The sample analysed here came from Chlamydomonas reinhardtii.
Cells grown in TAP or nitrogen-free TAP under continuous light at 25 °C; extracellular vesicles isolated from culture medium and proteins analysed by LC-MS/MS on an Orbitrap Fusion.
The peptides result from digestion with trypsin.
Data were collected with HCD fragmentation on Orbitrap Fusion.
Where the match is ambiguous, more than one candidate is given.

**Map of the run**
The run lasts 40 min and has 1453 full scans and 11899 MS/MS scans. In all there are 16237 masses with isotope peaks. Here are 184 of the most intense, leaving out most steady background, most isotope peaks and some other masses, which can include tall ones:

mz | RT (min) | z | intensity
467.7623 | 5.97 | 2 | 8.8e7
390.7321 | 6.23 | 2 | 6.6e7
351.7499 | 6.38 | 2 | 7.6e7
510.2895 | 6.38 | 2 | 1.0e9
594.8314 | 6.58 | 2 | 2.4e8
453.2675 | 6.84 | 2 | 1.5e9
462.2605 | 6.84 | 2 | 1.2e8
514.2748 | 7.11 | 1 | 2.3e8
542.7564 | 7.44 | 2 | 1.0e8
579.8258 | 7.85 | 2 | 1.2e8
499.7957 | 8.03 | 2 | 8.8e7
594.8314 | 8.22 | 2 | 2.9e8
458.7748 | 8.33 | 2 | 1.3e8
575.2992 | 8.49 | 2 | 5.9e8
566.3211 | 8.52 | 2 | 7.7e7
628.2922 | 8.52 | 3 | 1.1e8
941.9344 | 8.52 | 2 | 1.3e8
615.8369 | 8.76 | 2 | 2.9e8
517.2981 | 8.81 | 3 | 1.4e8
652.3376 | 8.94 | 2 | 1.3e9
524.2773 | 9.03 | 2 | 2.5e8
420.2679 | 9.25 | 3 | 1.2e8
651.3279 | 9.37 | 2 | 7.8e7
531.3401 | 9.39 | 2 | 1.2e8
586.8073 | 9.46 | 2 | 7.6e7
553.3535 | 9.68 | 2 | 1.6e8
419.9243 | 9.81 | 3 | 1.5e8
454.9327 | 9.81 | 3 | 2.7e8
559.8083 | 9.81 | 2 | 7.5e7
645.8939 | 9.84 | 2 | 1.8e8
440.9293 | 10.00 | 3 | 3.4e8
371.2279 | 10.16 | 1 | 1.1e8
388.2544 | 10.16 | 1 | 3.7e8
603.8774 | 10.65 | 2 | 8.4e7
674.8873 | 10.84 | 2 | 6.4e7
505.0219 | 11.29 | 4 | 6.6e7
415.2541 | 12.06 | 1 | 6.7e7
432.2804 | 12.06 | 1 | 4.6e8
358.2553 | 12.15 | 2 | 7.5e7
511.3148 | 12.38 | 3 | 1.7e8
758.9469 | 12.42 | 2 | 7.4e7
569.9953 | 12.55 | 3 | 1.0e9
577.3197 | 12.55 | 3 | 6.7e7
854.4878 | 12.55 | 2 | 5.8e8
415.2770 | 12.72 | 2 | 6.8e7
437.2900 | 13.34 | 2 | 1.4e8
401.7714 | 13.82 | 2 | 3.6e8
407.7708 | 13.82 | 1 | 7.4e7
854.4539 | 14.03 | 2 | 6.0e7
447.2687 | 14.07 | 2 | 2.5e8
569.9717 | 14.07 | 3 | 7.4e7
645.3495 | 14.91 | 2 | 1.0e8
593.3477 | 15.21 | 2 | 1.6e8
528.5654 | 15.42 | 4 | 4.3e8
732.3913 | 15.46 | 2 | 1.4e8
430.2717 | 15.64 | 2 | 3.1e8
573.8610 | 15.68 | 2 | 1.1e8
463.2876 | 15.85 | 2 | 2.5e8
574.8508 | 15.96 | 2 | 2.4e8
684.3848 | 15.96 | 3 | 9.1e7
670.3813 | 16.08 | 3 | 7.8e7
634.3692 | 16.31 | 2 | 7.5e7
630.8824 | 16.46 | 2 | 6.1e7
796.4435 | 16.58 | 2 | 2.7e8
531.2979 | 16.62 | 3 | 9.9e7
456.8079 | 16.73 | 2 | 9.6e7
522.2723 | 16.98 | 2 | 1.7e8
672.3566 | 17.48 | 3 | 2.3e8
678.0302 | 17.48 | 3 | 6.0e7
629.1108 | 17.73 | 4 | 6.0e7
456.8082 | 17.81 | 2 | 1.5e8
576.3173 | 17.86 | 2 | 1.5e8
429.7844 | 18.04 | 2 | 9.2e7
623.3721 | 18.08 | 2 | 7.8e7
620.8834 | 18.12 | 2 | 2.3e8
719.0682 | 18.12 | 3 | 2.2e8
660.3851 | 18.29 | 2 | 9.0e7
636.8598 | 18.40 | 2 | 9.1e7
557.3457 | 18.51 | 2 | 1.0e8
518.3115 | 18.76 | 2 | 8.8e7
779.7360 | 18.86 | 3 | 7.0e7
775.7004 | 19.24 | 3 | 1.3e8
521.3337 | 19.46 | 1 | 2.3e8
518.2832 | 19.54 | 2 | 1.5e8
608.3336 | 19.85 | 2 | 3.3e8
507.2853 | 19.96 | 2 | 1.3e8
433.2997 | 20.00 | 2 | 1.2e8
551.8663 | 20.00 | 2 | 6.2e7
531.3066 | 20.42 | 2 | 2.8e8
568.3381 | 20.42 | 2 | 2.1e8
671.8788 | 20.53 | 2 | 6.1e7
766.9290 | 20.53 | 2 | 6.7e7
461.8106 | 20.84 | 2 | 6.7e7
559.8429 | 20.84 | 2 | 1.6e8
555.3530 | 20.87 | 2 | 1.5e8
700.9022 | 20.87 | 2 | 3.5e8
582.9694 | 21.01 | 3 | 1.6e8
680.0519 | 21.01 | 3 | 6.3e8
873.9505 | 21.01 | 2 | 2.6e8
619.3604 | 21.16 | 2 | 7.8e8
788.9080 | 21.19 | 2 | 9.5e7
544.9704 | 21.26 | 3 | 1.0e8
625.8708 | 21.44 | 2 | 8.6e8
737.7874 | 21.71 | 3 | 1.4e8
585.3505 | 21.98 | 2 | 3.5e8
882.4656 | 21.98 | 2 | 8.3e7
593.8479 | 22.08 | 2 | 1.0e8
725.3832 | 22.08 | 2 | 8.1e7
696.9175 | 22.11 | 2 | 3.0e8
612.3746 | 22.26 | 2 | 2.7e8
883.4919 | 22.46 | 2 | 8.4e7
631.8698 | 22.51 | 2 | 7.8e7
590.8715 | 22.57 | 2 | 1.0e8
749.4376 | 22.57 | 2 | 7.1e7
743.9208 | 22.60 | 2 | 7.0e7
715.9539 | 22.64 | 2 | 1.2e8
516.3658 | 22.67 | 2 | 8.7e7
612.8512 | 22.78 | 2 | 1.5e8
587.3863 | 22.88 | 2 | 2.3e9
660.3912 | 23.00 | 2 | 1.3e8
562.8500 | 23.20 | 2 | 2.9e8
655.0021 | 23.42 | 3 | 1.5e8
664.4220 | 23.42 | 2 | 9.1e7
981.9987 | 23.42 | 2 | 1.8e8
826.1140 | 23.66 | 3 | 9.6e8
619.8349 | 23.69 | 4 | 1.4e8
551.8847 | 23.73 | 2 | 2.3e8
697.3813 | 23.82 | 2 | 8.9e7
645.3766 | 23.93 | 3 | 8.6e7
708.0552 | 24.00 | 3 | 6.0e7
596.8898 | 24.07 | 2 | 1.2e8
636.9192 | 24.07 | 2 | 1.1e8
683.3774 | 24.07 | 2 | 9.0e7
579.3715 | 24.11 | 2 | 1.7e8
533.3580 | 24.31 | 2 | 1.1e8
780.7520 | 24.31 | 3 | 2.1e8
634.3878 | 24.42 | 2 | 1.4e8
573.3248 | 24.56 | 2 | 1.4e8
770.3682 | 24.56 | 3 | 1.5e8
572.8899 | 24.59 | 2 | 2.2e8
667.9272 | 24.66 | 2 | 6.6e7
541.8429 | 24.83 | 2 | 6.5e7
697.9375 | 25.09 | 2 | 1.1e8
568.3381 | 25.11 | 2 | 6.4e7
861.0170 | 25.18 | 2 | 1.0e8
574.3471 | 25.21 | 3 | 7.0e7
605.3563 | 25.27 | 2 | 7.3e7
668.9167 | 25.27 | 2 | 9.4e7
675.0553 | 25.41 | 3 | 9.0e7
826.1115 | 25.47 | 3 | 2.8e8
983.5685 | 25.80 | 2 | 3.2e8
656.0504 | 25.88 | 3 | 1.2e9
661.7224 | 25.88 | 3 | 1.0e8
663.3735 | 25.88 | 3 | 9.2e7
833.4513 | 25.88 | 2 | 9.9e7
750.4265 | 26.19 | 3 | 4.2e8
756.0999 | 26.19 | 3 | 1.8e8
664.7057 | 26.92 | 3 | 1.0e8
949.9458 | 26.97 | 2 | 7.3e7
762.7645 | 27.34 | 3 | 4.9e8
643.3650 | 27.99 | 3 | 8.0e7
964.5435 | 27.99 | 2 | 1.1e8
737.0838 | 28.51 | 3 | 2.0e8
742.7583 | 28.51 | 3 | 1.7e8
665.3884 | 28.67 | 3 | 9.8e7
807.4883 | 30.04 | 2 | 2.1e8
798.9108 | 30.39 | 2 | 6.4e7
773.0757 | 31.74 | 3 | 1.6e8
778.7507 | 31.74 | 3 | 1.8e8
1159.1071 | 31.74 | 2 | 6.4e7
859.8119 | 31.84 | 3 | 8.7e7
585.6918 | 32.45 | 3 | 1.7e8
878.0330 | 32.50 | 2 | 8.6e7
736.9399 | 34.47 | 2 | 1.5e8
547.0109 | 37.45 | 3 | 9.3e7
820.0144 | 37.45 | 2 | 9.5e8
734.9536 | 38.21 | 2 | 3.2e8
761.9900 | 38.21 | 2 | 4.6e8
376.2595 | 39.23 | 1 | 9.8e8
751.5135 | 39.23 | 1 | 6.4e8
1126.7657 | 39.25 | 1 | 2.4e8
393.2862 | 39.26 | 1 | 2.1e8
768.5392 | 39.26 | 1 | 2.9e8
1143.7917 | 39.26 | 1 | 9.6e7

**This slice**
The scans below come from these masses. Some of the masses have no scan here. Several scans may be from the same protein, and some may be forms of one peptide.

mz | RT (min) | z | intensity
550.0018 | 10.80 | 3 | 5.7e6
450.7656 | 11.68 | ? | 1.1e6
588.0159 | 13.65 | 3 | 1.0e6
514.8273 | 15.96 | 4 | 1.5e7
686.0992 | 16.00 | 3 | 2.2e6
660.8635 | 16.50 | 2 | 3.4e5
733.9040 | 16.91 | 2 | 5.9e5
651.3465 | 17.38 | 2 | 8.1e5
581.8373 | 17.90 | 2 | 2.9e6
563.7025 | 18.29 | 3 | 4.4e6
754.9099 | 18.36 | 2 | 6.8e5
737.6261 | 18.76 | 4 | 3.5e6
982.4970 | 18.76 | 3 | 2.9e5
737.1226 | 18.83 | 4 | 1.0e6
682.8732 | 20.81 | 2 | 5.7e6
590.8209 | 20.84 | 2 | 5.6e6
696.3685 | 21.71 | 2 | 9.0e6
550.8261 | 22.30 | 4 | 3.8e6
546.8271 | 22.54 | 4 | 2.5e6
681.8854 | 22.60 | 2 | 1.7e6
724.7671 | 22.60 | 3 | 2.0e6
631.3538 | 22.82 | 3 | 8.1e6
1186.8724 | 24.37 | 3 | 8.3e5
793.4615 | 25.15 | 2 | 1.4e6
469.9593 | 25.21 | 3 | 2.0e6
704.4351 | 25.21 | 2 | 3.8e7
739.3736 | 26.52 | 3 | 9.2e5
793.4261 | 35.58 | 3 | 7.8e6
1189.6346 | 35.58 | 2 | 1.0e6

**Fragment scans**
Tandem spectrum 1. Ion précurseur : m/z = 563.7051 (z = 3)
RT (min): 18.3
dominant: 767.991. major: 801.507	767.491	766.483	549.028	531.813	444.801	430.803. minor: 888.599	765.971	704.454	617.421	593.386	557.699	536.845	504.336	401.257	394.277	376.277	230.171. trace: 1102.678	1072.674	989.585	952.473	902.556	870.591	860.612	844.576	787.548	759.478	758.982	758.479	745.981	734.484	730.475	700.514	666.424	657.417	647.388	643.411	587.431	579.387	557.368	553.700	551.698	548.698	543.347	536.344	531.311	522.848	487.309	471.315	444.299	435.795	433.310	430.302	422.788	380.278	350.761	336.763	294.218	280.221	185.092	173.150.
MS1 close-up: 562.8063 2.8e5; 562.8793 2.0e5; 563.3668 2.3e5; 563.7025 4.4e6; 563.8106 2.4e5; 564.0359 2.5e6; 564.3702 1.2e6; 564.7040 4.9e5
Best hit: [+229.1629]-K[+229.1629]ISTPSLQK[+229.1629] (high, 90%)
From: Large ribosomal subunit protein uL23c (CHLRE_06g282500v5, A8J239)
Marked peaks: 444.801 = b4++, 801.507 = y5, 504.336 = y2, 394.277 = b3++, 536.845 = b6++, 376.277 = y1, 230.171 = intact tag, 557.699 = p-H2O+++, 401.257 = y5++, 704.454 = y4, 617.421 = y3, 888.599 = b4, 593.386 = b7++, 657.417 = b8++, 294.218 = b1++, 350.761 = b2++, 989.585 = y7, 435.795 = b4-H2O++, 902.556 = y6, 787.548 = b3, 587.431 = b1, 487.309 = y2-NH3, 700.514 = b2, 1102.678 = y8, 1072.674 = b6, 185.092 = PS internal, 870.591 = b4-H2O

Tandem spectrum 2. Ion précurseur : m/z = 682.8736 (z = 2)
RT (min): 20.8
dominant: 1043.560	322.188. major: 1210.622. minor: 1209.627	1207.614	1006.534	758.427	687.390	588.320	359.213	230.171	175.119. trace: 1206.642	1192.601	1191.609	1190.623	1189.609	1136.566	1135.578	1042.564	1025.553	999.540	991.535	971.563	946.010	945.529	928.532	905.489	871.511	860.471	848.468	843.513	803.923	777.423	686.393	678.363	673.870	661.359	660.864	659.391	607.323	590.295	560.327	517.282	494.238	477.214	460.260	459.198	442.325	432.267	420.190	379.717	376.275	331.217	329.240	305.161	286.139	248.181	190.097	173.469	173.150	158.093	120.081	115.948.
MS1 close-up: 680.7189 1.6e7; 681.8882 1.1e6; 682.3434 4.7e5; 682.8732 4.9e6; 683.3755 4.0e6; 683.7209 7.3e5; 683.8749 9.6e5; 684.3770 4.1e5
Best hit: [+229.1629]-ETGAVALGDFR (very high, 99%)
From: Protein kinase domain-containing protein (CHLRE_12g507750v5, A0A2K3D2U5)
Marked peaks: 322.188 = y2, 1043.560 = b9, 758.427 = b6, 687.390 = b5, 1006.534 = y10, 588.320 = b4, 230.171 = intact tag, 359.213 = b1, 175.119 = y1, 871.511 = b7, 905.489 = y9, 305.161 = y2-NH3, 673.870 = p-H2O++, 460.260 = b2, 331.217 = a1, 120.081 = imm F, 928.532 = b8, 659.391 = a5, 517.282 = b3, 678.363 = y6, 560.327 = a4, 1190.623 = b10, 158.093 = y1-NH3, 477.214 = y4-NH3, 777.423 = y7, 432.267 = a2, 494.238 = y4, 607.323 = y5, 1025.553 = b9-H2O, 590.295 = y5-NH3, 848.468 = y8, 420.190 = y3-NH3, 286.139 = LGD internal, 843.513 = a7

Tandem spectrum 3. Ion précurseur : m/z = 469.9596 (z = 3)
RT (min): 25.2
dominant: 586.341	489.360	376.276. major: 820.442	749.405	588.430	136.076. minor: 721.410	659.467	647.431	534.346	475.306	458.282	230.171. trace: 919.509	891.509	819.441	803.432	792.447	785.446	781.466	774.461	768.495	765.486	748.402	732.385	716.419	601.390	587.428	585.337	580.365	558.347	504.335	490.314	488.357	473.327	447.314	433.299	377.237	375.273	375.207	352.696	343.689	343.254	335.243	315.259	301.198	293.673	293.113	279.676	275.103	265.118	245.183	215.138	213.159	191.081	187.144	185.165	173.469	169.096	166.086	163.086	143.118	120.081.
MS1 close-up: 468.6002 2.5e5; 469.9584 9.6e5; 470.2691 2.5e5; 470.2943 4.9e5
Best hit: [+229.1629]-LDQYAVLK[+229.1629] (very high, 99%)
From: Large ribosomal subunit protein uL23c (CHLRE_06g282500v5, A8J239)
Marked peaks: 586.341 = b3, 489.360 = y2, 376.276 = y1, 136.076 = imm Y, 749.405 = b4, 820.442 = b5, 588.430 = y3, 458.282 = b2, 230.171 = intact tag, 659.467 = y4, 721.410 = a4, 919.509 = b6, 558.347 = a3, 792.447 = a5, 343.254 = b1, 185.165 = VL-CO internal, 245.183 = y2++, 315.259 = a1, 213.159 = VL internal

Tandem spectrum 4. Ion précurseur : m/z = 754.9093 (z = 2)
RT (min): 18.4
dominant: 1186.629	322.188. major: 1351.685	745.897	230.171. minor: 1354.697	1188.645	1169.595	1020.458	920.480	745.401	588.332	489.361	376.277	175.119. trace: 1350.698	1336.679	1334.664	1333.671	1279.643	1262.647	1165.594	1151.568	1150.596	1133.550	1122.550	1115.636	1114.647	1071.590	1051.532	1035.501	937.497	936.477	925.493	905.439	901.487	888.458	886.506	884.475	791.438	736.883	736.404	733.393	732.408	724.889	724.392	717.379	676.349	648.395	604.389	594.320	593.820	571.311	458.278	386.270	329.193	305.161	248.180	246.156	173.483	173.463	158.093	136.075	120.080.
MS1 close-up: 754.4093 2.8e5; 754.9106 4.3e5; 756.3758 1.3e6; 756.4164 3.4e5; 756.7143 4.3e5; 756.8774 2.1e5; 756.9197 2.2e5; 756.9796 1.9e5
Best hit: [+229.1629]-RSDEIAIGDFR with an M+1 precursor (high, 90%)
From: Protein kinase domain-containing protein (CHLRE_03g168150v5, A0A2K3DWW9)
Marked peaks: 322.188 = y2, 1186.629 = b9, 745.897 = p-NH3++, 230.171 = intact tag, 175.119 = y1, 745.401 = p-H2O++, 920.480 = y8, 588.332 = b3, 1169.595 = b9-NH3, 717.379 = b4, 594.320 = b9++ iso1, 386.270 = b1, 1334.664 = b10 iso1, 593.820 = b9++, 1122.550 = y10, 1333.671 = b10, 305.161 = y2-NH3, 884.475 = b6-NH3, 120.080 = imm F, 791.438 = y7, 571.311 = b3-NH3, 901.487 = b6, 1035.501 = y9, 1071.590 = b8, 158.093 = y1-NH3

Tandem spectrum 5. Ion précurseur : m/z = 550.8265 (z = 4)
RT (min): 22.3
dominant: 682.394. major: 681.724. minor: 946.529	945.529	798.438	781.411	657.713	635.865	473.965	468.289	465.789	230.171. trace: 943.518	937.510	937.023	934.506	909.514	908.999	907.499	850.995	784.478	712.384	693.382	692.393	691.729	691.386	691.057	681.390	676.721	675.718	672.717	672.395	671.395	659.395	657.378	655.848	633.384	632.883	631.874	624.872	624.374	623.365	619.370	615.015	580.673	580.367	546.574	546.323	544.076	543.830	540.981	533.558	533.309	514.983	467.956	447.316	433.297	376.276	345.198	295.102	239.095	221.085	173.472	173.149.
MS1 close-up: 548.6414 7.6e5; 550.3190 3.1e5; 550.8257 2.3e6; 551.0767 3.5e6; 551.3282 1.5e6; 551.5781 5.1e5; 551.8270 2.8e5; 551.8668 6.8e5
Best hit: [+229.1629]-DLK[+229.1629]DK[+229.1629]DW[+31.9898]FGK[+229.1629] (high, 90%)
From: C2 domain-containing protein (CHLRE_02g110350v5, A0A2K3E2Y6)
Marked peaks: 468.289 = b6+++, 635.865 = y6++, 465.789 = b4++, 230.171 = intact tag, 798.438 = y4, 781.411 = y4-NH3, 619.370 = y9+++, 376.276 = y1, 433.297 = y2, 345.198 = b1, 546.323 = p-H2O++++, 580.367 = y3, 546.574 = p-NH3++++, 540.981 = b7+++, 693.382 = y7++

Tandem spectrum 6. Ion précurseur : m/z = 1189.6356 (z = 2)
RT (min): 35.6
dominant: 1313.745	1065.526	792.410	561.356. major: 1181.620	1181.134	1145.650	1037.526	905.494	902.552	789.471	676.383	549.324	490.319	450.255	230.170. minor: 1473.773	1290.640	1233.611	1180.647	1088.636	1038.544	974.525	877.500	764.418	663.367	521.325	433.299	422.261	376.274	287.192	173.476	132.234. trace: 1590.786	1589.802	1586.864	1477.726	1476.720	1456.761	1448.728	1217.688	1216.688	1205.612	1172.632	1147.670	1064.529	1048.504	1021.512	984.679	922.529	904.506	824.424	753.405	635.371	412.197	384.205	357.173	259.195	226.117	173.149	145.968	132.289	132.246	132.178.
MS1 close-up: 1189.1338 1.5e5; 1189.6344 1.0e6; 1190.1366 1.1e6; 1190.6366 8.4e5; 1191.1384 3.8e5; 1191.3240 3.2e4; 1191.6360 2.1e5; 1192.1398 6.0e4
Best hit: [+229.1629]-GYVNELC[+57.0215]PAGWLLDAGGK[+229.1629] (very high, 99%)
From: Pherophorin domain-containing protein (CHLRE_06g272250v5, A0A2K3DNE7)
Marked peaks: 561.356 = y4, 792.410 = b5, 1313.745 = y11, 1065.526 = b7, 905.494 = b6, 676.383 = y5, 230.170 = intact tag, 490.319 = y3, 789.471 = y6, 450.255 = b2, 1037.526 = y17-H2O++, 1145.650 = y9, 549.324 = b3, 902.552 = y7, 663.367 = b4, 764.418 = a5, 1473.773 = y12, 422.261 = a2, 287.192 = b1, 433.299 = y2, 1233.611 = b9, 376.274 = y1, 877.500 = a6, 1088.636 = y8, 521.325 = a3, 1290.640 = b10, 1477.726 = b11 iso1, 1476.720 = b11, 1217.688 = y10 iso1, 1216.688 = y10, 1586.864 = y13, 1448.728 = a11, 1589.802 = b12, 1048.504 = b7-NH3, 1456.761 = y12-NH3, 635.371 = a4, 259.195 = a1, 412.197 = PAGW internal, 226.117 = PAG internal

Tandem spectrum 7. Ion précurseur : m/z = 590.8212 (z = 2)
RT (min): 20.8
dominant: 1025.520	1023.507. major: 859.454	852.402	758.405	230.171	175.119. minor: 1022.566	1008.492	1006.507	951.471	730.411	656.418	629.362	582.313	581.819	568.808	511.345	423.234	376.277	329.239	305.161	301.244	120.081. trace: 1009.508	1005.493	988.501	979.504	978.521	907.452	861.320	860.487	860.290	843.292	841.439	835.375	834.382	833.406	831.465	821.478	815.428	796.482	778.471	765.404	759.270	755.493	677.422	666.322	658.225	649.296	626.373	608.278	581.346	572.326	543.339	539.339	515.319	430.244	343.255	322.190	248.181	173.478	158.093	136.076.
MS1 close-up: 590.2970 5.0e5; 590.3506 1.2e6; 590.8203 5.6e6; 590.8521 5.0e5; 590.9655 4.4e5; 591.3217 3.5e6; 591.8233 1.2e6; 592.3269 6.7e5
Best hit: [+229.1629]-VWNETFR (very high, 99%)
From: C2 domain-containing protein (CHLRE_02g110350v5, A0A2K3E2Y6)
Marked peaks: 852.402 = y6, 230.171 = intact tag, 175.119 = y1, 758.405 = b4, 859.454 = b5, 329.239 = b1, 423.234 = y3, 120.081 = imm F, 629.362 = b3, 301.244 = a1, 582.313 = p-NH3++, 305.161 = y2-NH3, 581.819 = p-H2O++, 730.411 = a4, 158.093 = y1-NH3, 515.319 = b2, 841.439 = b5-H2O, 666.322 = y5, 835.375 = y6-NH3, 322.190 = y2, 649.296 = y5-NH3

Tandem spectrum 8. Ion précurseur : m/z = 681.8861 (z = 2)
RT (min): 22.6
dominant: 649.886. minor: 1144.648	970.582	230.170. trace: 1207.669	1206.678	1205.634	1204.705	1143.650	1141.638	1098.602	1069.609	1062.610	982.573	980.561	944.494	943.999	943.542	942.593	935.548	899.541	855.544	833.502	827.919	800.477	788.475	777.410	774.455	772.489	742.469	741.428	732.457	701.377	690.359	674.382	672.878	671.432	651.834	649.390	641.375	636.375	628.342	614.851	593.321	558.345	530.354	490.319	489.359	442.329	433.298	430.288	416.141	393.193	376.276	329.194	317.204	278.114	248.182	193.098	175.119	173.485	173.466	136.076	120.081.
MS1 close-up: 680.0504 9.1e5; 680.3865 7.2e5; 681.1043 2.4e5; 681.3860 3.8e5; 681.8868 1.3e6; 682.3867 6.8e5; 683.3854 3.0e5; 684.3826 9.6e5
Best hit: [+229.1629]-SIQLALDM[+15.9949]AR (very high, 99%)
From: Protein kinase domain-containing protein (CHLRE_12g507750v5, A0A2K3D2U5)
Marked peaks: 649.886 = p-CH4SO++, 970.582 = b7, 230.170 = intact tag, 329.194 = y3-CH4SO, 671.432 = b4, 742.469 = b5, 558.345 = b3, 175.119 = y1, 393.193 = y3, 672.878 = p-H2O++, 430.288 = b2, 317.204 = b1, 530.354 = a3, 982.573 = y9-CH4SO, 741.428 = y7-CH4SO, 628.342 = y6-CH4SO

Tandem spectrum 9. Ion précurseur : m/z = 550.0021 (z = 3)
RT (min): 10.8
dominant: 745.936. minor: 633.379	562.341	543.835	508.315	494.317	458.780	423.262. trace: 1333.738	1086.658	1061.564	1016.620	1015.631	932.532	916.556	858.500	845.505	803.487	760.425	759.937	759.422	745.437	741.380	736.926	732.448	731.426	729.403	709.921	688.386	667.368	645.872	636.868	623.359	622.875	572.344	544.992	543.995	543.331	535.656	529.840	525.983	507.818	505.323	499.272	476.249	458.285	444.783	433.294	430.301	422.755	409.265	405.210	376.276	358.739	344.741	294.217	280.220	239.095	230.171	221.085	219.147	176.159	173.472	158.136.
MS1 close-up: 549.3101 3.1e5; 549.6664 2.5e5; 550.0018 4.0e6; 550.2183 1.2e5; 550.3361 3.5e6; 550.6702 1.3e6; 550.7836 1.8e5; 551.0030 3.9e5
Best hit: [+229.1629]-K[+229.1629]EEAVAGEK[+229.1629] (very high, 99%)
From: Uncharacterized protein (CHLRE_02g075400v5, A0A2K3E057)
Marked peaks: 633.379 = y4, 508.315 = b5++, 458.780 = b4++, 562.341 = y3, 423.262 = b3++, 543.835 = b6++, 230.171 = intact tag, 732.448 = y5, 376.276 = y1, 803.487 = y6, 636.868 = b8++, 358.739 = b2++, 543.995 = p-H2O+++, 572.344 = b7++, 932.532 = y7, 916.556 = b4, 505.323 = y2, 1015.631 = b5, 1061.564 = y8, 845.505 = b3, 1086.658 = b6, 294.217 = b1++

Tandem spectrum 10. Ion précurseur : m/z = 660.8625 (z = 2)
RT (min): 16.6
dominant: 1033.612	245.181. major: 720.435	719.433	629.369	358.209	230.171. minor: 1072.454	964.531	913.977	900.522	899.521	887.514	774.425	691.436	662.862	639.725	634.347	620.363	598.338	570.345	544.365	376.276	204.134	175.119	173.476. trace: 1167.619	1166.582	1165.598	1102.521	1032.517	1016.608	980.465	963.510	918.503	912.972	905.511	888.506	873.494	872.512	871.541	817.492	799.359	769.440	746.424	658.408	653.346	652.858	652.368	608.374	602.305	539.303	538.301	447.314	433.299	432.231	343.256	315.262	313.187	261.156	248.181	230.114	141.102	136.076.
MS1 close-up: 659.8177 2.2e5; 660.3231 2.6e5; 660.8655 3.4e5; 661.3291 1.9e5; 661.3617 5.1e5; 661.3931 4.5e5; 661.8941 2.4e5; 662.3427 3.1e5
Best hit: no reliable match

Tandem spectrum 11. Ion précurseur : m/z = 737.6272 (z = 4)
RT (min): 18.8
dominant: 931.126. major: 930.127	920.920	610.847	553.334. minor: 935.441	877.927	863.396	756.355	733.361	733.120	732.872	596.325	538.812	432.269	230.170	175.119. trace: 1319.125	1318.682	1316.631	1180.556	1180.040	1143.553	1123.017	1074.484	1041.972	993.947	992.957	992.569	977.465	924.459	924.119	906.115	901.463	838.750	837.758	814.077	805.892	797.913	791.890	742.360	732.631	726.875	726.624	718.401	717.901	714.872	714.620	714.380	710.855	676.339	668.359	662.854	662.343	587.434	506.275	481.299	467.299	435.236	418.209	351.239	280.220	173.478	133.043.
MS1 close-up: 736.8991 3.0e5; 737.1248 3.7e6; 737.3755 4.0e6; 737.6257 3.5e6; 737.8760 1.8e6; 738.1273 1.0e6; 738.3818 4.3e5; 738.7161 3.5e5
Best hit: [+229.1629]-K[+229.1629]GGPYDDC[+57.0215]C[+57.0215]VDDIEK[+229.1629]APYR with an M+2 precursor (very high, 99%)
From: Pherophorin domain-containing protein (CHLRE_06g272250v5, A0A2K3DNE7)
Marked peaks: 553.334 = y7++, 920.920 = b12++, 610.847 = y8++, 538.812 = b6++, 596.325 = b7++, 863.396 = b11++, 732.872 = p-NH3++++, 733.120 = p-NH3++++ iso1, 756.355 = b9++, 935.441 = y13++, 230.170 = intact tag, 877.927 = y12++, 432.269 = y5++, 175.119 = y1, 924.459 = b18+++, 837.758 = b16+++, 676.339 = b8++, 732.631 = p-H2O++++, 814.077 = b15+++, 435.236 = y3, 481.299 = b5++, 668.359 = y9++, 992.957 = y14++, 351.239 = b3++, 506.275 = y4, 418.209 = y3-NH3, 797.913 = y11++, 718.401 = y10++ iso1, 1123.017 = y16++, 805.892 = b10++, 992.569 = y6, 1180.040 = y18++, 1041.972 = b14++, 1074.484 = y15++, 1318.682 = y9-NH3, 977.465 = b13++, 587.434 = b1, 133.043 = imm C(cam), 717.901 = y10++

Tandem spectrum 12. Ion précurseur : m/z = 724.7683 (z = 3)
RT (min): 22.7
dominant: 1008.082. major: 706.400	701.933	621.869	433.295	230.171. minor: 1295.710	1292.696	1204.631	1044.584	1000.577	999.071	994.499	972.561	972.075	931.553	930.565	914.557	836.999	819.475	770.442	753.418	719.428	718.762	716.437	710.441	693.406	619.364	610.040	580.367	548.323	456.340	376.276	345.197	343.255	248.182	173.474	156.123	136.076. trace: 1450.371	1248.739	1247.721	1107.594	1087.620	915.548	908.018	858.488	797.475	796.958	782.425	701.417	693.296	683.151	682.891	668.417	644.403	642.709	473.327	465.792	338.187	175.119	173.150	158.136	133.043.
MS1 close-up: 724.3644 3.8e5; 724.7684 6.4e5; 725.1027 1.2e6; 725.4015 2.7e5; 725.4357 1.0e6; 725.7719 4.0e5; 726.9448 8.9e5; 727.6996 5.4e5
Compared with scan 5, this peptide measures about 27.99 Da lighter. The peaks in common include that scan's b1, b4++, y1, y2 and y3. Moved by the same mass, divided by the ion's charge: scan 5's y4 to 770.442, y6++ to 621.869, y9+++ to 610.040.
Best hit: [+229.1629]-DLK[+229.1629]DK[+229.1629]DW[+3.9949]FGK[+229.1629] (high, 90%)
From: C2 domain-containing protein (CHLRE_02g110350v5, A0A2K3E2Y6)
Marked peaks: 230.171 = intact tag, 701.933 = b6++, 621.869 = y6++, 433.295 = y2, 376.276 = y1, 770.442 = y4, 930.565 = b4, 610.040 = y9+++, 693.406 = b6-NH3++, 718.762 = p-H2O+++, 753.418 = y4-NH3, 914.557 = y9++, 345.197 = b1, 580.367 = y3, 465.792 = b4++, 644.403 = b5++, 796.958 = b7++

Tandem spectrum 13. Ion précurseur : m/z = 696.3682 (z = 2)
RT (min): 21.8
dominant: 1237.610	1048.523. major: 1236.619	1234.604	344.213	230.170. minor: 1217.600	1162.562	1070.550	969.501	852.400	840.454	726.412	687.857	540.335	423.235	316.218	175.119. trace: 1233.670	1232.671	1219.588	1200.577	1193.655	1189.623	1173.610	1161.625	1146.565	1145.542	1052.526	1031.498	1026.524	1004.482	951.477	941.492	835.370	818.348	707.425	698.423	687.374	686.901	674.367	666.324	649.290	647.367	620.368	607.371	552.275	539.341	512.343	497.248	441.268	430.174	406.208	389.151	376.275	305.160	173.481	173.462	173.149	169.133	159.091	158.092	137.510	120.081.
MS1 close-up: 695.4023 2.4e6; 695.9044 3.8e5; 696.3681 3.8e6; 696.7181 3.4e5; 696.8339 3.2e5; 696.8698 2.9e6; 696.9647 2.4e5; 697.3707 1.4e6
Compared with scan 7, the neutral mass is about 211.09 Da heavier. Recurring here: scan 7's y1, y3, y5 and y6. Shifted by that mass: scan 7's b1 to 540.335 (b3 here), b2 to 726.412 (b4 here), b3 to 840.454 (b5 here), b4 to 969.501 (b6 here), b5 to 1070.550 (b7 here).
Best hit: [+229.1629]-NPVWNETFR (very high, 99%)
From: C2 domain-containing protein (CHLRE_02g110350v5, A0A2K3E2Y6)
Marked peaks: 1048.523 = y8, 344.213 = b1, 230.170 = intact tag, 540.335 = b3, 687.857 = p-NH3++, 175.119 = y1, 969.501 = b6, 316.218 = a1, 852.400 = y6, 423.235 = y3, 726.412 = b4, 840.454 = b5, 1070.550 = b7, 1217.600 = b8, 951.477 = y7, 120.081 = imm F, 305.160 = y2-NH3, 441.268 = b2, 666.324 = y5, 512.343 = a3, 1031.498 = y8-NH3, 1052.526 = b7-H2O, 835.370 = y6-NH3, 159.091 = imm W, 1200.577 = b8-NH3, 158.092 = y1-NH3, 497.248 = PVWN internal, 406.208 = y3-NH3, 698.423 = a4, 649.290 = y5-NH3, 552.275 = y4, 1189.623 = a8, 430.174 = WNE internal

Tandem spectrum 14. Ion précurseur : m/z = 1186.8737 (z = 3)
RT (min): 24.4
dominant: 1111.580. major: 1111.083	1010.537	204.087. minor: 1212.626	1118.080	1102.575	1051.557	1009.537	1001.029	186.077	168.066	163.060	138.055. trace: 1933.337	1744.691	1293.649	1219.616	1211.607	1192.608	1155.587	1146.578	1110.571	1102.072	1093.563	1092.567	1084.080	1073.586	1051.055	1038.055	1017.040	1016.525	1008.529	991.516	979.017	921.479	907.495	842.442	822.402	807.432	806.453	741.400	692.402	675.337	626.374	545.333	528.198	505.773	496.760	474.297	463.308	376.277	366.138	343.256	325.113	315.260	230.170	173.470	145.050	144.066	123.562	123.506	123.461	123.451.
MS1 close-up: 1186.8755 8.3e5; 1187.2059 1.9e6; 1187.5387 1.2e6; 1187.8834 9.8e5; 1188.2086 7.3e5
Best hit: [+229.1629]-IMAFN[+1540.5285]TTPATDYSK[+229.1629] (high, 90%)
From: Pherophorin domain-containing protein (CHLRE_06g272250v5, A0A2K3DNE7)
Marked peaks: 1111.580 = y8, 1111.083 = Y1++, 204.087 = HexNAc, 1010.537 = y7, 138.055 = HexNAc fragment, 1009.537 = Y0++, 168.066 = HexNAc-2H2O, 186.077 = HexNAc-H2O, 1212.626 = y9, 626.374 = y3, 366.138 = HexHexNAc, 545.333 = b3, 230.170 = intact tag, 474.297 = b2, 842.442 = y5, 343.256 = b1, 463.308 = y2, 692.402 = b4, 1008.529 = b7, 741.400 = y4, 376.277 = y1, 505.773 = y7++, 144.066 = HexNAc fragment, 991.516 = b7-NH3, 1093.563 = y8-H2O, 806.453 = b5, 1293.649 = Y3++, 496.760 = y7-H2O++, 907.495 = b6, 315.260 = a1, 528.198 = Hex2HexNAc

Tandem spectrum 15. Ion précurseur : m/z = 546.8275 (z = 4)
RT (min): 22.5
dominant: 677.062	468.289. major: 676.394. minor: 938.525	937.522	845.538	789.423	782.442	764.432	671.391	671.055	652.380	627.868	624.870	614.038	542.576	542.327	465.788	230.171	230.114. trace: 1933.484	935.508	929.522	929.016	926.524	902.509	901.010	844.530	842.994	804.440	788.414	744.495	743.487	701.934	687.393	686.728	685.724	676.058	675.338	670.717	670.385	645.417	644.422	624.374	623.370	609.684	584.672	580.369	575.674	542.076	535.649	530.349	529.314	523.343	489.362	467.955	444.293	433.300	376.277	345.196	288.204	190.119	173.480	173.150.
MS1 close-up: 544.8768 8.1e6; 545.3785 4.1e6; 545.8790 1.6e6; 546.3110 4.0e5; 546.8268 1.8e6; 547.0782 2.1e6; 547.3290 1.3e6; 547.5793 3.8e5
Compared with scan 12, this peptide measures about 12.00 Da heavier. The peaks in common include scan 12's b1, b4++, b6++, y1, y2 and y3. Moved by the same mass, divided by the ion's charge: that scan's y4 to 782.442, y6++ to 627.868, y9+++ to 614.038.
Best hit: [+229.1629]-DLK[+229.1629]DK[+229.1629]DW[+15.9949]FGK[+229.1629] (high, 90%)
From: C2 domain-containing protein (CHLRE_02g110350v5, A0A2K3E2Y6)
Marked peaks: 468.289 = b6+++, 764.432 = y4-H2O, 782.442 = y4, 542.576 = p-NH3++++, 542.327 = p-H2O++++, 230.171 = intact tag, 627.868 = y6++, 465.788 = b4++, 614.038 = y9+++, 433.300 = y2, 376.277 = y1, 580.369 = y3, 701.934 = b6++, 345.196 = b1, 535.649 = b7+++, 584.672 = b8+++, 644.422 = b5++

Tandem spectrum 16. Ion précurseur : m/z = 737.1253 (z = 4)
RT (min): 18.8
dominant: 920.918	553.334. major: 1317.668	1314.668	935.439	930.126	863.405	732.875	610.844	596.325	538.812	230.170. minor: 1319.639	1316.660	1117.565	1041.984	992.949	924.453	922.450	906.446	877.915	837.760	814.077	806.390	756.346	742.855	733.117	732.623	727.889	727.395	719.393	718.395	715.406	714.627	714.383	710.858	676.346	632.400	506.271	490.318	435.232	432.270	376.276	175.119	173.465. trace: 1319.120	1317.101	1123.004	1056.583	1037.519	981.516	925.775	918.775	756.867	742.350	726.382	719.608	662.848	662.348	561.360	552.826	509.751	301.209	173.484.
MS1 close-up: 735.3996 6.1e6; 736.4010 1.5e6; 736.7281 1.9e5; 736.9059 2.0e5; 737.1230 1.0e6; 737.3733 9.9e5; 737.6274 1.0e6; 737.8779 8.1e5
Best hit: [+229.1629]-K[+229.1629]GGPYDDC[+57.0215]C[+57.0215]VDDIEK[+229.1629]APYR (very high, 99%)
From: Pherophorin domain-containing protein (CHLRE_06g272250v5, A0A2K3DNE7)
Marked peaks: 553.334 = y7++, 920.918 = b12++, 596.325 = b7++, 610.844 = y8++, 863.405 = b11++, 538.812 = b6++, 230.170 = intact tag, 732.875 = p-NH3++++, 935.439 = y13++, 877.915 = y12++, 756.346 = b9++, 432.270 = y5++, 732.623 = p-H2O++++, 175.119 = y1, 924.453 = b18+++, 676.346 = b8++, 837.760 = b16+++, 814.077 = b15+++, 992.949 = y14++, 506.271 = y4, 1041.984 = b14++, 435.232 = y3, 1123.004 = y16++

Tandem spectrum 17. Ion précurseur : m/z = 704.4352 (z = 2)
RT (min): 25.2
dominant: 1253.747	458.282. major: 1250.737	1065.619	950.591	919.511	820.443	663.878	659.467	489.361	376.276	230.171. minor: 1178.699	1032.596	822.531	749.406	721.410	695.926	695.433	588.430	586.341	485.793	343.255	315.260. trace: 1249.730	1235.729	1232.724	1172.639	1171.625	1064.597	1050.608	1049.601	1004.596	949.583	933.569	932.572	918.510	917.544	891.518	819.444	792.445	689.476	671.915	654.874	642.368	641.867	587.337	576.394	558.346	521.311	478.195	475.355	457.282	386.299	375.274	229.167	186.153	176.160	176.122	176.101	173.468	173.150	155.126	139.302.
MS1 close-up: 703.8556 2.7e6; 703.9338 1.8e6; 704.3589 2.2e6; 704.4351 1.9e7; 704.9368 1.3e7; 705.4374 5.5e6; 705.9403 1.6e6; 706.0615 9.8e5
The same neutral mass as scan 3, at another charge and at about the same time. Shared peaks include scan 3's b3, b4, b5, b6, y1, y2, y3 and y4.
Best hit: [+229.1629]-LDQYAVLK[+229.1629] (very high, 99%)
From: Large ribosomal subunit protein uL23c (CHLRE_06g282500v5, A8J239)
Marked peaks: 458.282 = b2, 230.171 = intact tag, 376.276 = y1, 919.511 = b6, 820.443 = b5, 950.591 = y6, 489.361 = y2, 659.467 = y4, 1065.619 = y7, 749.406 = b4, 586.341 = b3, 1032.596 = b7, 822.531 = y5, 343.255 = b1, 695.926 = p-NH3++, 588.430 = y3, 315.260 = a1, 695.433 = p-H2O++, 721.410 = a4, 933.569 = y6-NH3, 558.346 = a3, 891.518 = a6, 792.445 = a5, 478.195 = DQYA internal, 1004.596 = a7

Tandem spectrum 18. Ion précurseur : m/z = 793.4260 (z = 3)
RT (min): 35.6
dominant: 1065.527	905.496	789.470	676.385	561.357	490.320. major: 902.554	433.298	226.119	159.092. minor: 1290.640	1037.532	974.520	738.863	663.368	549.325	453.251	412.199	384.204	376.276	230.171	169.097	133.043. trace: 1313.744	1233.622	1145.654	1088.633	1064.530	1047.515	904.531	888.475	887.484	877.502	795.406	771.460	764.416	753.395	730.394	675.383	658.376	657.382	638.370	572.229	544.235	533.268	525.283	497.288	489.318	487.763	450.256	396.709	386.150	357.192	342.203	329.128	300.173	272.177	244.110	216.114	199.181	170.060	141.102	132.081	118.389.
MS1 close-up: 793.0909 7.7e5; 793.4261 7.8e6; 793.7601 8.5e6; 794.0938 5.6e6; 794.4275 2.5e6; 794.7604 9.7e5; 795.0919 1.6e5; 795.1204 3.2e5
The same neutral mass as scan 6, in a different charge state and at about the same time. Recurring here: that scan's y3, y4, y5, y6, y7, y8, y9 and y11.
Best hit: [+229.1629]-GYVNELC[+57.0215]PAGWLLDAGGK[+229.1629] (very high, 99%)
From: Pherophorin domain-containing protein (CHLRE_06g272250v5, A0A2K3DNE7)
Marked peaks: 1065.527 = b7, 676.385 = y5, 490.320 = y3, 789.470 = y6, 561.357 = y4, 905.496 = b6, 159.092 = imm W, 902.554 = y7, 433.298 = y2, 226.119 = PAG internal, 1037.532 = y17-H2O++, 663.368 = b4, 1290.640 = b10, 133.043 = imm C(cam), 412.199 = PAGW internal, 549.325 = b3, 230.171 = intact tag, 169.097 = PA internal, 376.276 = y1, 244.110 = GW internal, 525.283 = PAGWL internal, 329.128 = C[+57.0215]PA internal, 1233.622 = b9, 450.256 = b2, 1145.654 = y9, 877.502 = a6, 386.150 = C[+57.0215]PAG internal, 1088.633 = y8, 141.102 = PA-CO internal, 357.192 = GWL internal, 1047.515 = b7-H2O, 272.177 = WL-CO internal, 657.382 = y11++, 216.114 = GW-CO internal, 658.376 = y5-H2O, 300.173 = WL internal, 1313.744 = y11, 342.203 = LLD internal, 771.460 = y6-H2O, 638.370 = PAGWLL internal, 887.484 = b6-H2O, 888.475 = b6-NH3

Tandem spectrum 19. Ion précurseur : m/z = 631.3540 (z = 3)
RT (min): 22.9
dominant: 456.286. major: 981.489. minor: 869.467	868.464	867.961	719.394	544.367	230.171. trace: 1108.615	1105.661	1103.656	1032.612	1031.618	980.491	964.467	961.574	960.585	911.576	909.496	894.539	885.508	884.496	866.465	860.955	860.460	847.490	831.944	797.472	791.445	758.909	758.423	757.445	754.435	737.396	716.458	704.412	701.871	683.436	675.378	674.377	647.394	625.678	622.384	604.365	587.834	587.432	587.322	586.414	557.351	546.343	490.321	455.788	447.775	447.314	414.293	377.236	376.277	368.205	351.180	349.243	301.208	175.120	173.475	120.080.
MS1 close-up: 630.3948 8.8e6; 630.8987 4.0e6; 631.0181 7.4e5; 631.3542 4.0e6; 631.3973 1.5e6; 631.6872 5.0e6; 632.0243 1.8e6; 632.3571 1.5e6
Best hit: [+229.1629]-FINDFDPNRPAK[+229.1629] (very high, 99%)
From: Pherophorin domain-containing protein (CHLRE_06g272250v5, A0A2K3DNE7)
Marked peaks: 456.286 = y6++, 981.489 = b6, 544.367 = y3, 230.171 = intact tag, 719.394 = b4, 376.277 = y1, 377.236 = b1, 490.321 = b2, 758.423 = y11++, 447.775 = y6-NH3++, 368.205 = PNR internal, 911.576 = y6, 604.365 = b3, 866.465 = b5, 349.243 = a1, 120.080 = imm F, 701.871 = y10++, 683.436 = y4-NH3, 447.314 = y2, 964.467 = b6-NH3, 625.678 = p-NH3+++, 894.539 = y6-NH3

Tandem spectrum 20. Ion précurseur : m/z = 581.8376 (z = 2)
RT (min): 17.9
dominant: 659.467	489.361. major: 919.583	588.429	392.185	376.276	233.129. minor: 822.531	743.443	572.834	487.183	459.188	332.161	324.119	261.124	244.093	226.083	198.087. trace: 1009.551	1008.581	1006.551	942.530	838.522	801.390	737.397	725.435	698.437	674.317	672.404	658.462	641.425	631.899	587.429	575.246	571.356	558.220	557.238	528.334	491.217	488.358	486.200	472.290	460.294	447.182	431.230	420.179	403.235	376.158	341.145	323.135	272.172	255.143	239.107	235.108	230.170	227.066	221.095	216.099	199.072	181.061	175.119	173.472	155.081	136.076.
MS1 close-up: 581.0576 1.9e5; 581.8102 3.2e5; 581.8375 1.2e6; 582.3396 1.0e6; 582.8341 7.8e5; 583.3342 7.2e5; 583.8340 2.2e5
Best hit: QDPYAVLK[+229.1629] (very high, 99%)
From: C2 domain-containing protein (CHLRE_02g110350v5, A0A2K3E2Y6)
Marked peaks: 489.361 = y2, 659.467 = y4, 588.429 = y3, 376.276 = y1, 919.583 = y6, 233.129 = PY-CO internal, 332.161 = PYA internal, 822.531 = y5, 324.119 = b3-NH3, 261.124 = PY internal, 226.083 = b2-H2O, 487.183 = b4-NH3, 572.834 = p-H2O++, 244.093 = b2, 230.170 = intact tag, 460.294 = y6++, 558.220 = b5-NH3, 431.230 = PYAV internal, 227.066 = b2-NH3, 575.246 = b5, 136.076 = imm Y, 216.099 = a2, 557.238 = b5-H2O, 341.145 = b3, 486.200 = b4-H2O, 674.317 = b6, 235.108 = YA internal, 323.135 = b3-H2O

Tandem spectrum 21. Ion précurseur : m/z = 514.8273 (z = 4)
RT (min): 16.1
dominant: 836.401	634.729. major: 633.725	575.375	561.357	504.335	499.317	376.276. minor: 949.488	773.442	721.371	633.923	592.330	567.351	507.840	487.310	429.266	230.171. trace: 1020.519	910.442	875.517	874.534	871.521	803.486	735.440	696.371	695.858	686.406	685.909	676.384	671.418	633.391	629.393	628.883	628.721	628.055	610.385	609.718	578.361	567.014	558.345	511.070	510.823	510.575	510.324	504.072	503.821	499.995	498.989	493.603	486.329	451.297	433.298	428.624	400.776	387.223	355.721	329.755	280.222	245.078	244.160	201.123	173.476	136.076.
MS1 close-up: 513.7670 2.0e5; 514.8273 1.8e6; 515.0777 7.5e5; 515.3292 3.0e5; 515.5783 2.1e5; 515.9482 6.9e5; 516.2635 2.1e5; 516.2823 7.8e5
Best hit: [+229.1629]-K[+229.1629]VNTLIRPDGQK[+229.1629] (very high, 99%)
From: Large ribosomal subunit protein uL23c (CHLRE_06g282500v5, A8J239)
Marked peaks: 504.335 = y2, 376.276 = y1, 499.317 = b9+++, 561.357 = y3, 230.171 = intact tag, 507.840 = b5++, 773.442 = y5, 633.923 = b7-NH3++, 487.310 = y2-NH3, 451.297 = b4++, 510.823 = p-NH3++++ iso1, 511.070 = p-NH3++++ iso2, 428.624 = b7+++, 686.406 = y10++ iso1, 510.575 = p-NH3++++, 735.440 = y11++, 244.160 = y2-NH3++, 685.909 = y10++, 510.324 = p-H2O++++, 400.776 = b3++, 628.883 = y9++, 578.361 = y8++, 676.384 = y4, 387.223 = y5++

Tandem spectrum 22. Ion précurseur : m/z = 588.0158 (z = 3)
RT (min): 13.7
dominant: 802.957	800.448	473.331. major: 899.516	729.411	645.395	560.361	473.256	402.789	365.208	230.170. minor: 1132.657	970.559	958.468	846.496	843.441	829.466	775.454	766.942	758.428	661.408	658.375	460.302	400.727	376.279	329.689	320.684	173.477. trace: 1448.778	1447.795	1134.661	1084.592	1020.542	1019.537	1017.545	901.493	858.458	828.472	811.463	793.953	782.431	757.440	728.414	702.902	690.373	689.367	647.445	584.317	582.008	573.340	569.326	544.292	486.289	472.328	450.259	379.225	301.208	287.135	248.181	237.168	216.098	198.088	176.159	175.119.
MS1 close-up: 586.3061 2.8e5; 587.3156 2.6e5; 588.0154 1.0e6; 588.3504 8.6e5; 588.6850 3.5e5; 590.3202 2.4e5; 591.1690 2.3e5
Best hit: [+229.1629]-AGN[+0.9840]ALADDAK[+229.1629]K[+229.1629] (very high, 99%)
From: Uncharacterized protein (CHLRE_02g075400v5, A0A2K3E057)
Marked peaks: 645.395 = y8++, 473.256 = b3, 402.789 = y3++, 230.170 = intact tag, 376.279 = y1, 460.302 = y4++, 958.468 = b8, 843.441 = b7, 582.008 = p-H2O+++, 702.902 = y9++, 301.208 = b1, 728.414 = b6, 544.292 = b4

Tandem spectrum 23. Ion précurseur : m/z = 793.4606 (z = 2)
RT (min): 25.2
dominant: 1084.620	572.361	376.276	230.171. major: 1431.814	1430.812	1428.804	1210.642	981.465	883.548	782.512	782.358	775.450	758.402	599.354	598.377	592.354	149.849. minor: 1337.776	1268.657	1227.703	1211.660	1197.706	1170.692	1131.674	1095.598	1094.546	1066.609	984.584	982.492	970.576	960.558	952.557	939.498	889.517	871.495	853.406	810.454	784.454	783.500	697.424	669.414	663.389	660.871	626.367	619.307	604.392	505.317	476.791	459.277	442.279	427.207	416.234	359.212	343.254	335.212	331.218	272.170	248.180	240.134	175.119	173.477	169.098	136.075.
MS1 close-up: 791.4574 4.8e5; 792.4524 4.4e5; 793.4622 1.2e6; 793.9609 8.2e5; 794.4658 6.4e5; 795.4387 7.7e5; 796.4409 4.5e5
Best hit: [+229.1629]-EGPLAGVELDK[+229.1629] (high, 90%)
From: Clathrin/coatomer adaptor adaptin-like N-terminal domain-containing protein (CHLRE_06g310000v5, A0A2K3DRS2)
Marked peaks: 376.276 = y1, 230.171 = intact tag, 1210.642 = b10, 598.377 = a4, 1227.703 = y10, 889.517 = y6, 784.454 = p-H2O++, 1170.692 = y9, 359.212 = b1, 604.392 = y3, 626.367 = b4, 960.558 = y7, 416.234 = b2, 331.218 = a1, 871.495 = y6-H2O

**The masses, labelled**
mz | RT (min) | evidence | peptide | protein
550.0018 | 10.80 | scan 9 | [+229.1629]-K[+229.1629]EEAVAGEK[+229.1629] | Uncharacterized protein (A0A2K3E057)
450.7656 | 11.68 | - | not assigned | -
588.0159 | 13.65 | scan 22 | [+229.1629]-AGN[+0.9840]ALADDAK[+229.1629]K[+229.1629] | Uncharacterized protein (A0A2K3E057)
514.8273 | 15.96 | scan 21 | [+229.1629]-K[+229.1629]VNTLIRPDGQK[+229.1629] | Large ribosomal subunit protein uL23c (A8J239)
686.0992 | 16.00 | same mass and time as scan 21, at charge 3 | [+229.1629]-K[+229.1629]VNTLIRPDGQK[+229.1629] | Large ribosomal subunit protein uL23c (A8J239)
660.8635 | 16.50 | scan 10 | not assigned | -
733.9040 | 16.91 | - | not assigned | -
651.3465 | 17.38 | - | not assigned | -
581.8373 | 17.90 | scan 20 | QDPYAVLK[+229.1629] | C2 domain-containing protein (A0A2K3E2Y6)
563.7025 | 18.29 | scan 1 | [+229.1629]-K[+229.1629]ISTPSLQK[+229.1629] | Large ribosomal subunit protein uL23c (A8J239)
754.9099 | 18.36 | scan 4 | [+229.1629]-RSDEIAIGDFR with an M+1 precursor | Protein kinase domain-containing protein (A0A2K3DWW9)
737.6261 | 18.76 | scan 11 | [+229.1629]-K[+229.1629]GGPYDDC[+57.0215]C[+57.0215]VDDIEK[+229.1629]APYR with an M+2 precursor | Pherophorin domain-containing protein (A0A2K3DNE7)
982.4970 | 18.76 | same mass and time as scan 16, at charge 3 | [+229.1629]-K[+229.1629]GGPYDDC[+57.0215]C[+57.0215]VDDIEK[+229.1629]APYR | Pherophorin domain-containing protein (A0A2K3DNE7)
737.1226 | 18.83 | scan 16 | [+229.1629]-K[+229.1629]GGPYDDC[+57.0215]C[+57.0215]VDDIEK[+229.1629]APYR | Pherophorin domain-containing protein (A0A2K3DNE7)
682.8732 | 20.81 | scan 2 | [+229.1629]-ETGAVALGDFR | Protein kinase domain-containing protein (A0A2K3D2U5)
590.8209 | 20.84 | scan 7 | [+229.1629]-VWNETFR | C2 domain-containing protein (A0A2K3E2Y6)
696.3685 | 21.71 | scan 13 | [+229.1629]-NPVWNETFR | C2 domain-containing protein (A0A2K3E2Y6)
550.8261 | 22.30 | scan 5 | [+229.1629]-DLK[+229.1629]DK[+229.1629]DW[+31.9898]FGK[+229.1629] | C2 domain-containing protein (A0A2K3E2Y6)
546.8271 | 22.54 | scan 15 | [+229.1629]-DLK[+229.1629]DK[+229.1629]DW[+15.9949]FGK[+229.1629] | C2 domain-containing protein (A0A2K3E2Y6)
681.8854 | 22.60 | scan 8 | [+229.1629]-SIQLALDM[+15.9949]AR | Protein kinase domain-containing protein (A0A2K3D2U5)
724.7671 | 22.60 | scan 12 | [+229.1629]-DLK[+229.1629]DK[+229.1629]DW[+3.9949]FGK[+229.1629] | C2 domain-containing protein (A0A2K3E2Y6)
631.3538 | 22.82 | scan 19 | [+229.1629]-FINDFDPNRPAK[+229.1629] | Pherophorin domain-containing protein (A0A2K3DNE7)
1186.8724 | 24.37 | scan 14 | [+229.1629]-IMAFN[+1540.5285]TTPATDYSK[+229.1629] | Pherophorin domain-containing protein (A0A2K3DNE7)
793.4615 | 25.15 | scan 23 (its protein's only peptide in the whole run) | [+229.1629]-EGPLAGVELDK[+229.1629] | Clathrin/coatomer adaptor adaptin-like N-terminal domain-containing protein (A0A2K3DRS2) (rests on one peptide)
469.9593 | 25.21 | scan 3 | [+229.1629]-LDQYAVLK[+229.1629] | Large ribosomal subunit protein uL23c (A8J239)
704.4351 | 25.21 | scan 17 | [+229.1629]-LDQYAVLK[+229.1629] | Large ribosomal subunit protein uL23c (A8J239)
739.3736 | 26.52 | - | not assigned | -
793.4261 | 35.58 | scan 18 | [+229.1629]-GYVNELC[+57.0215]PAGWLLDAGGK[+229.1629] | Pherophorin domain-containing protein (A0A2K3DNE7)
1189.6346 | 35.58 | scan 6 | [+229.1629]-GYVNELC[+57.0215]PAGWLLDAGGK[+229.1629] | Pherophorin domain-containing protein (A0A2K3DNE7)

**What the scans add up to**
- Scans 1, 3, 17 and 21: 3 peptides of Large ribosomal subunit protein uL23c (CHLRE_06g282500v5, A8J239). These scans cover residues 53-69 and 114-125 of its 147 residues.
- Scans 2 and 8: 2 peptides of Protein kinase domain-containing protein (CHLRE_12g507750v5, A0A2K3D2U5). These scans cover residues 184-194 and 255-264 of its 566 residues.
- Scans 5, 7, 12, 13, 15 and 20: 4 peptides of C2 domain-containing protein (CHLRE_02g110350v5, A0A2K3E2Y6). These scans cover residues 17-34 and 51-59 of its 278 residues.
- Scans 6, 11, 14, 16, 18 and 19: 4 peptides of Pherophorin domain-containing protein (CHLRE_06g272250v5, A0A2K3DNE7). These scans cover residues 412-430, 494-507, 517-528 and 535-552 of its 758 residues.
- Scans 9 and 22: 2 peptides of Uncharacterized protein (CHLRE_02g075400v5, A0A2K3E057). These scans cover residues 133-143 and 204-212 of its 219 residues.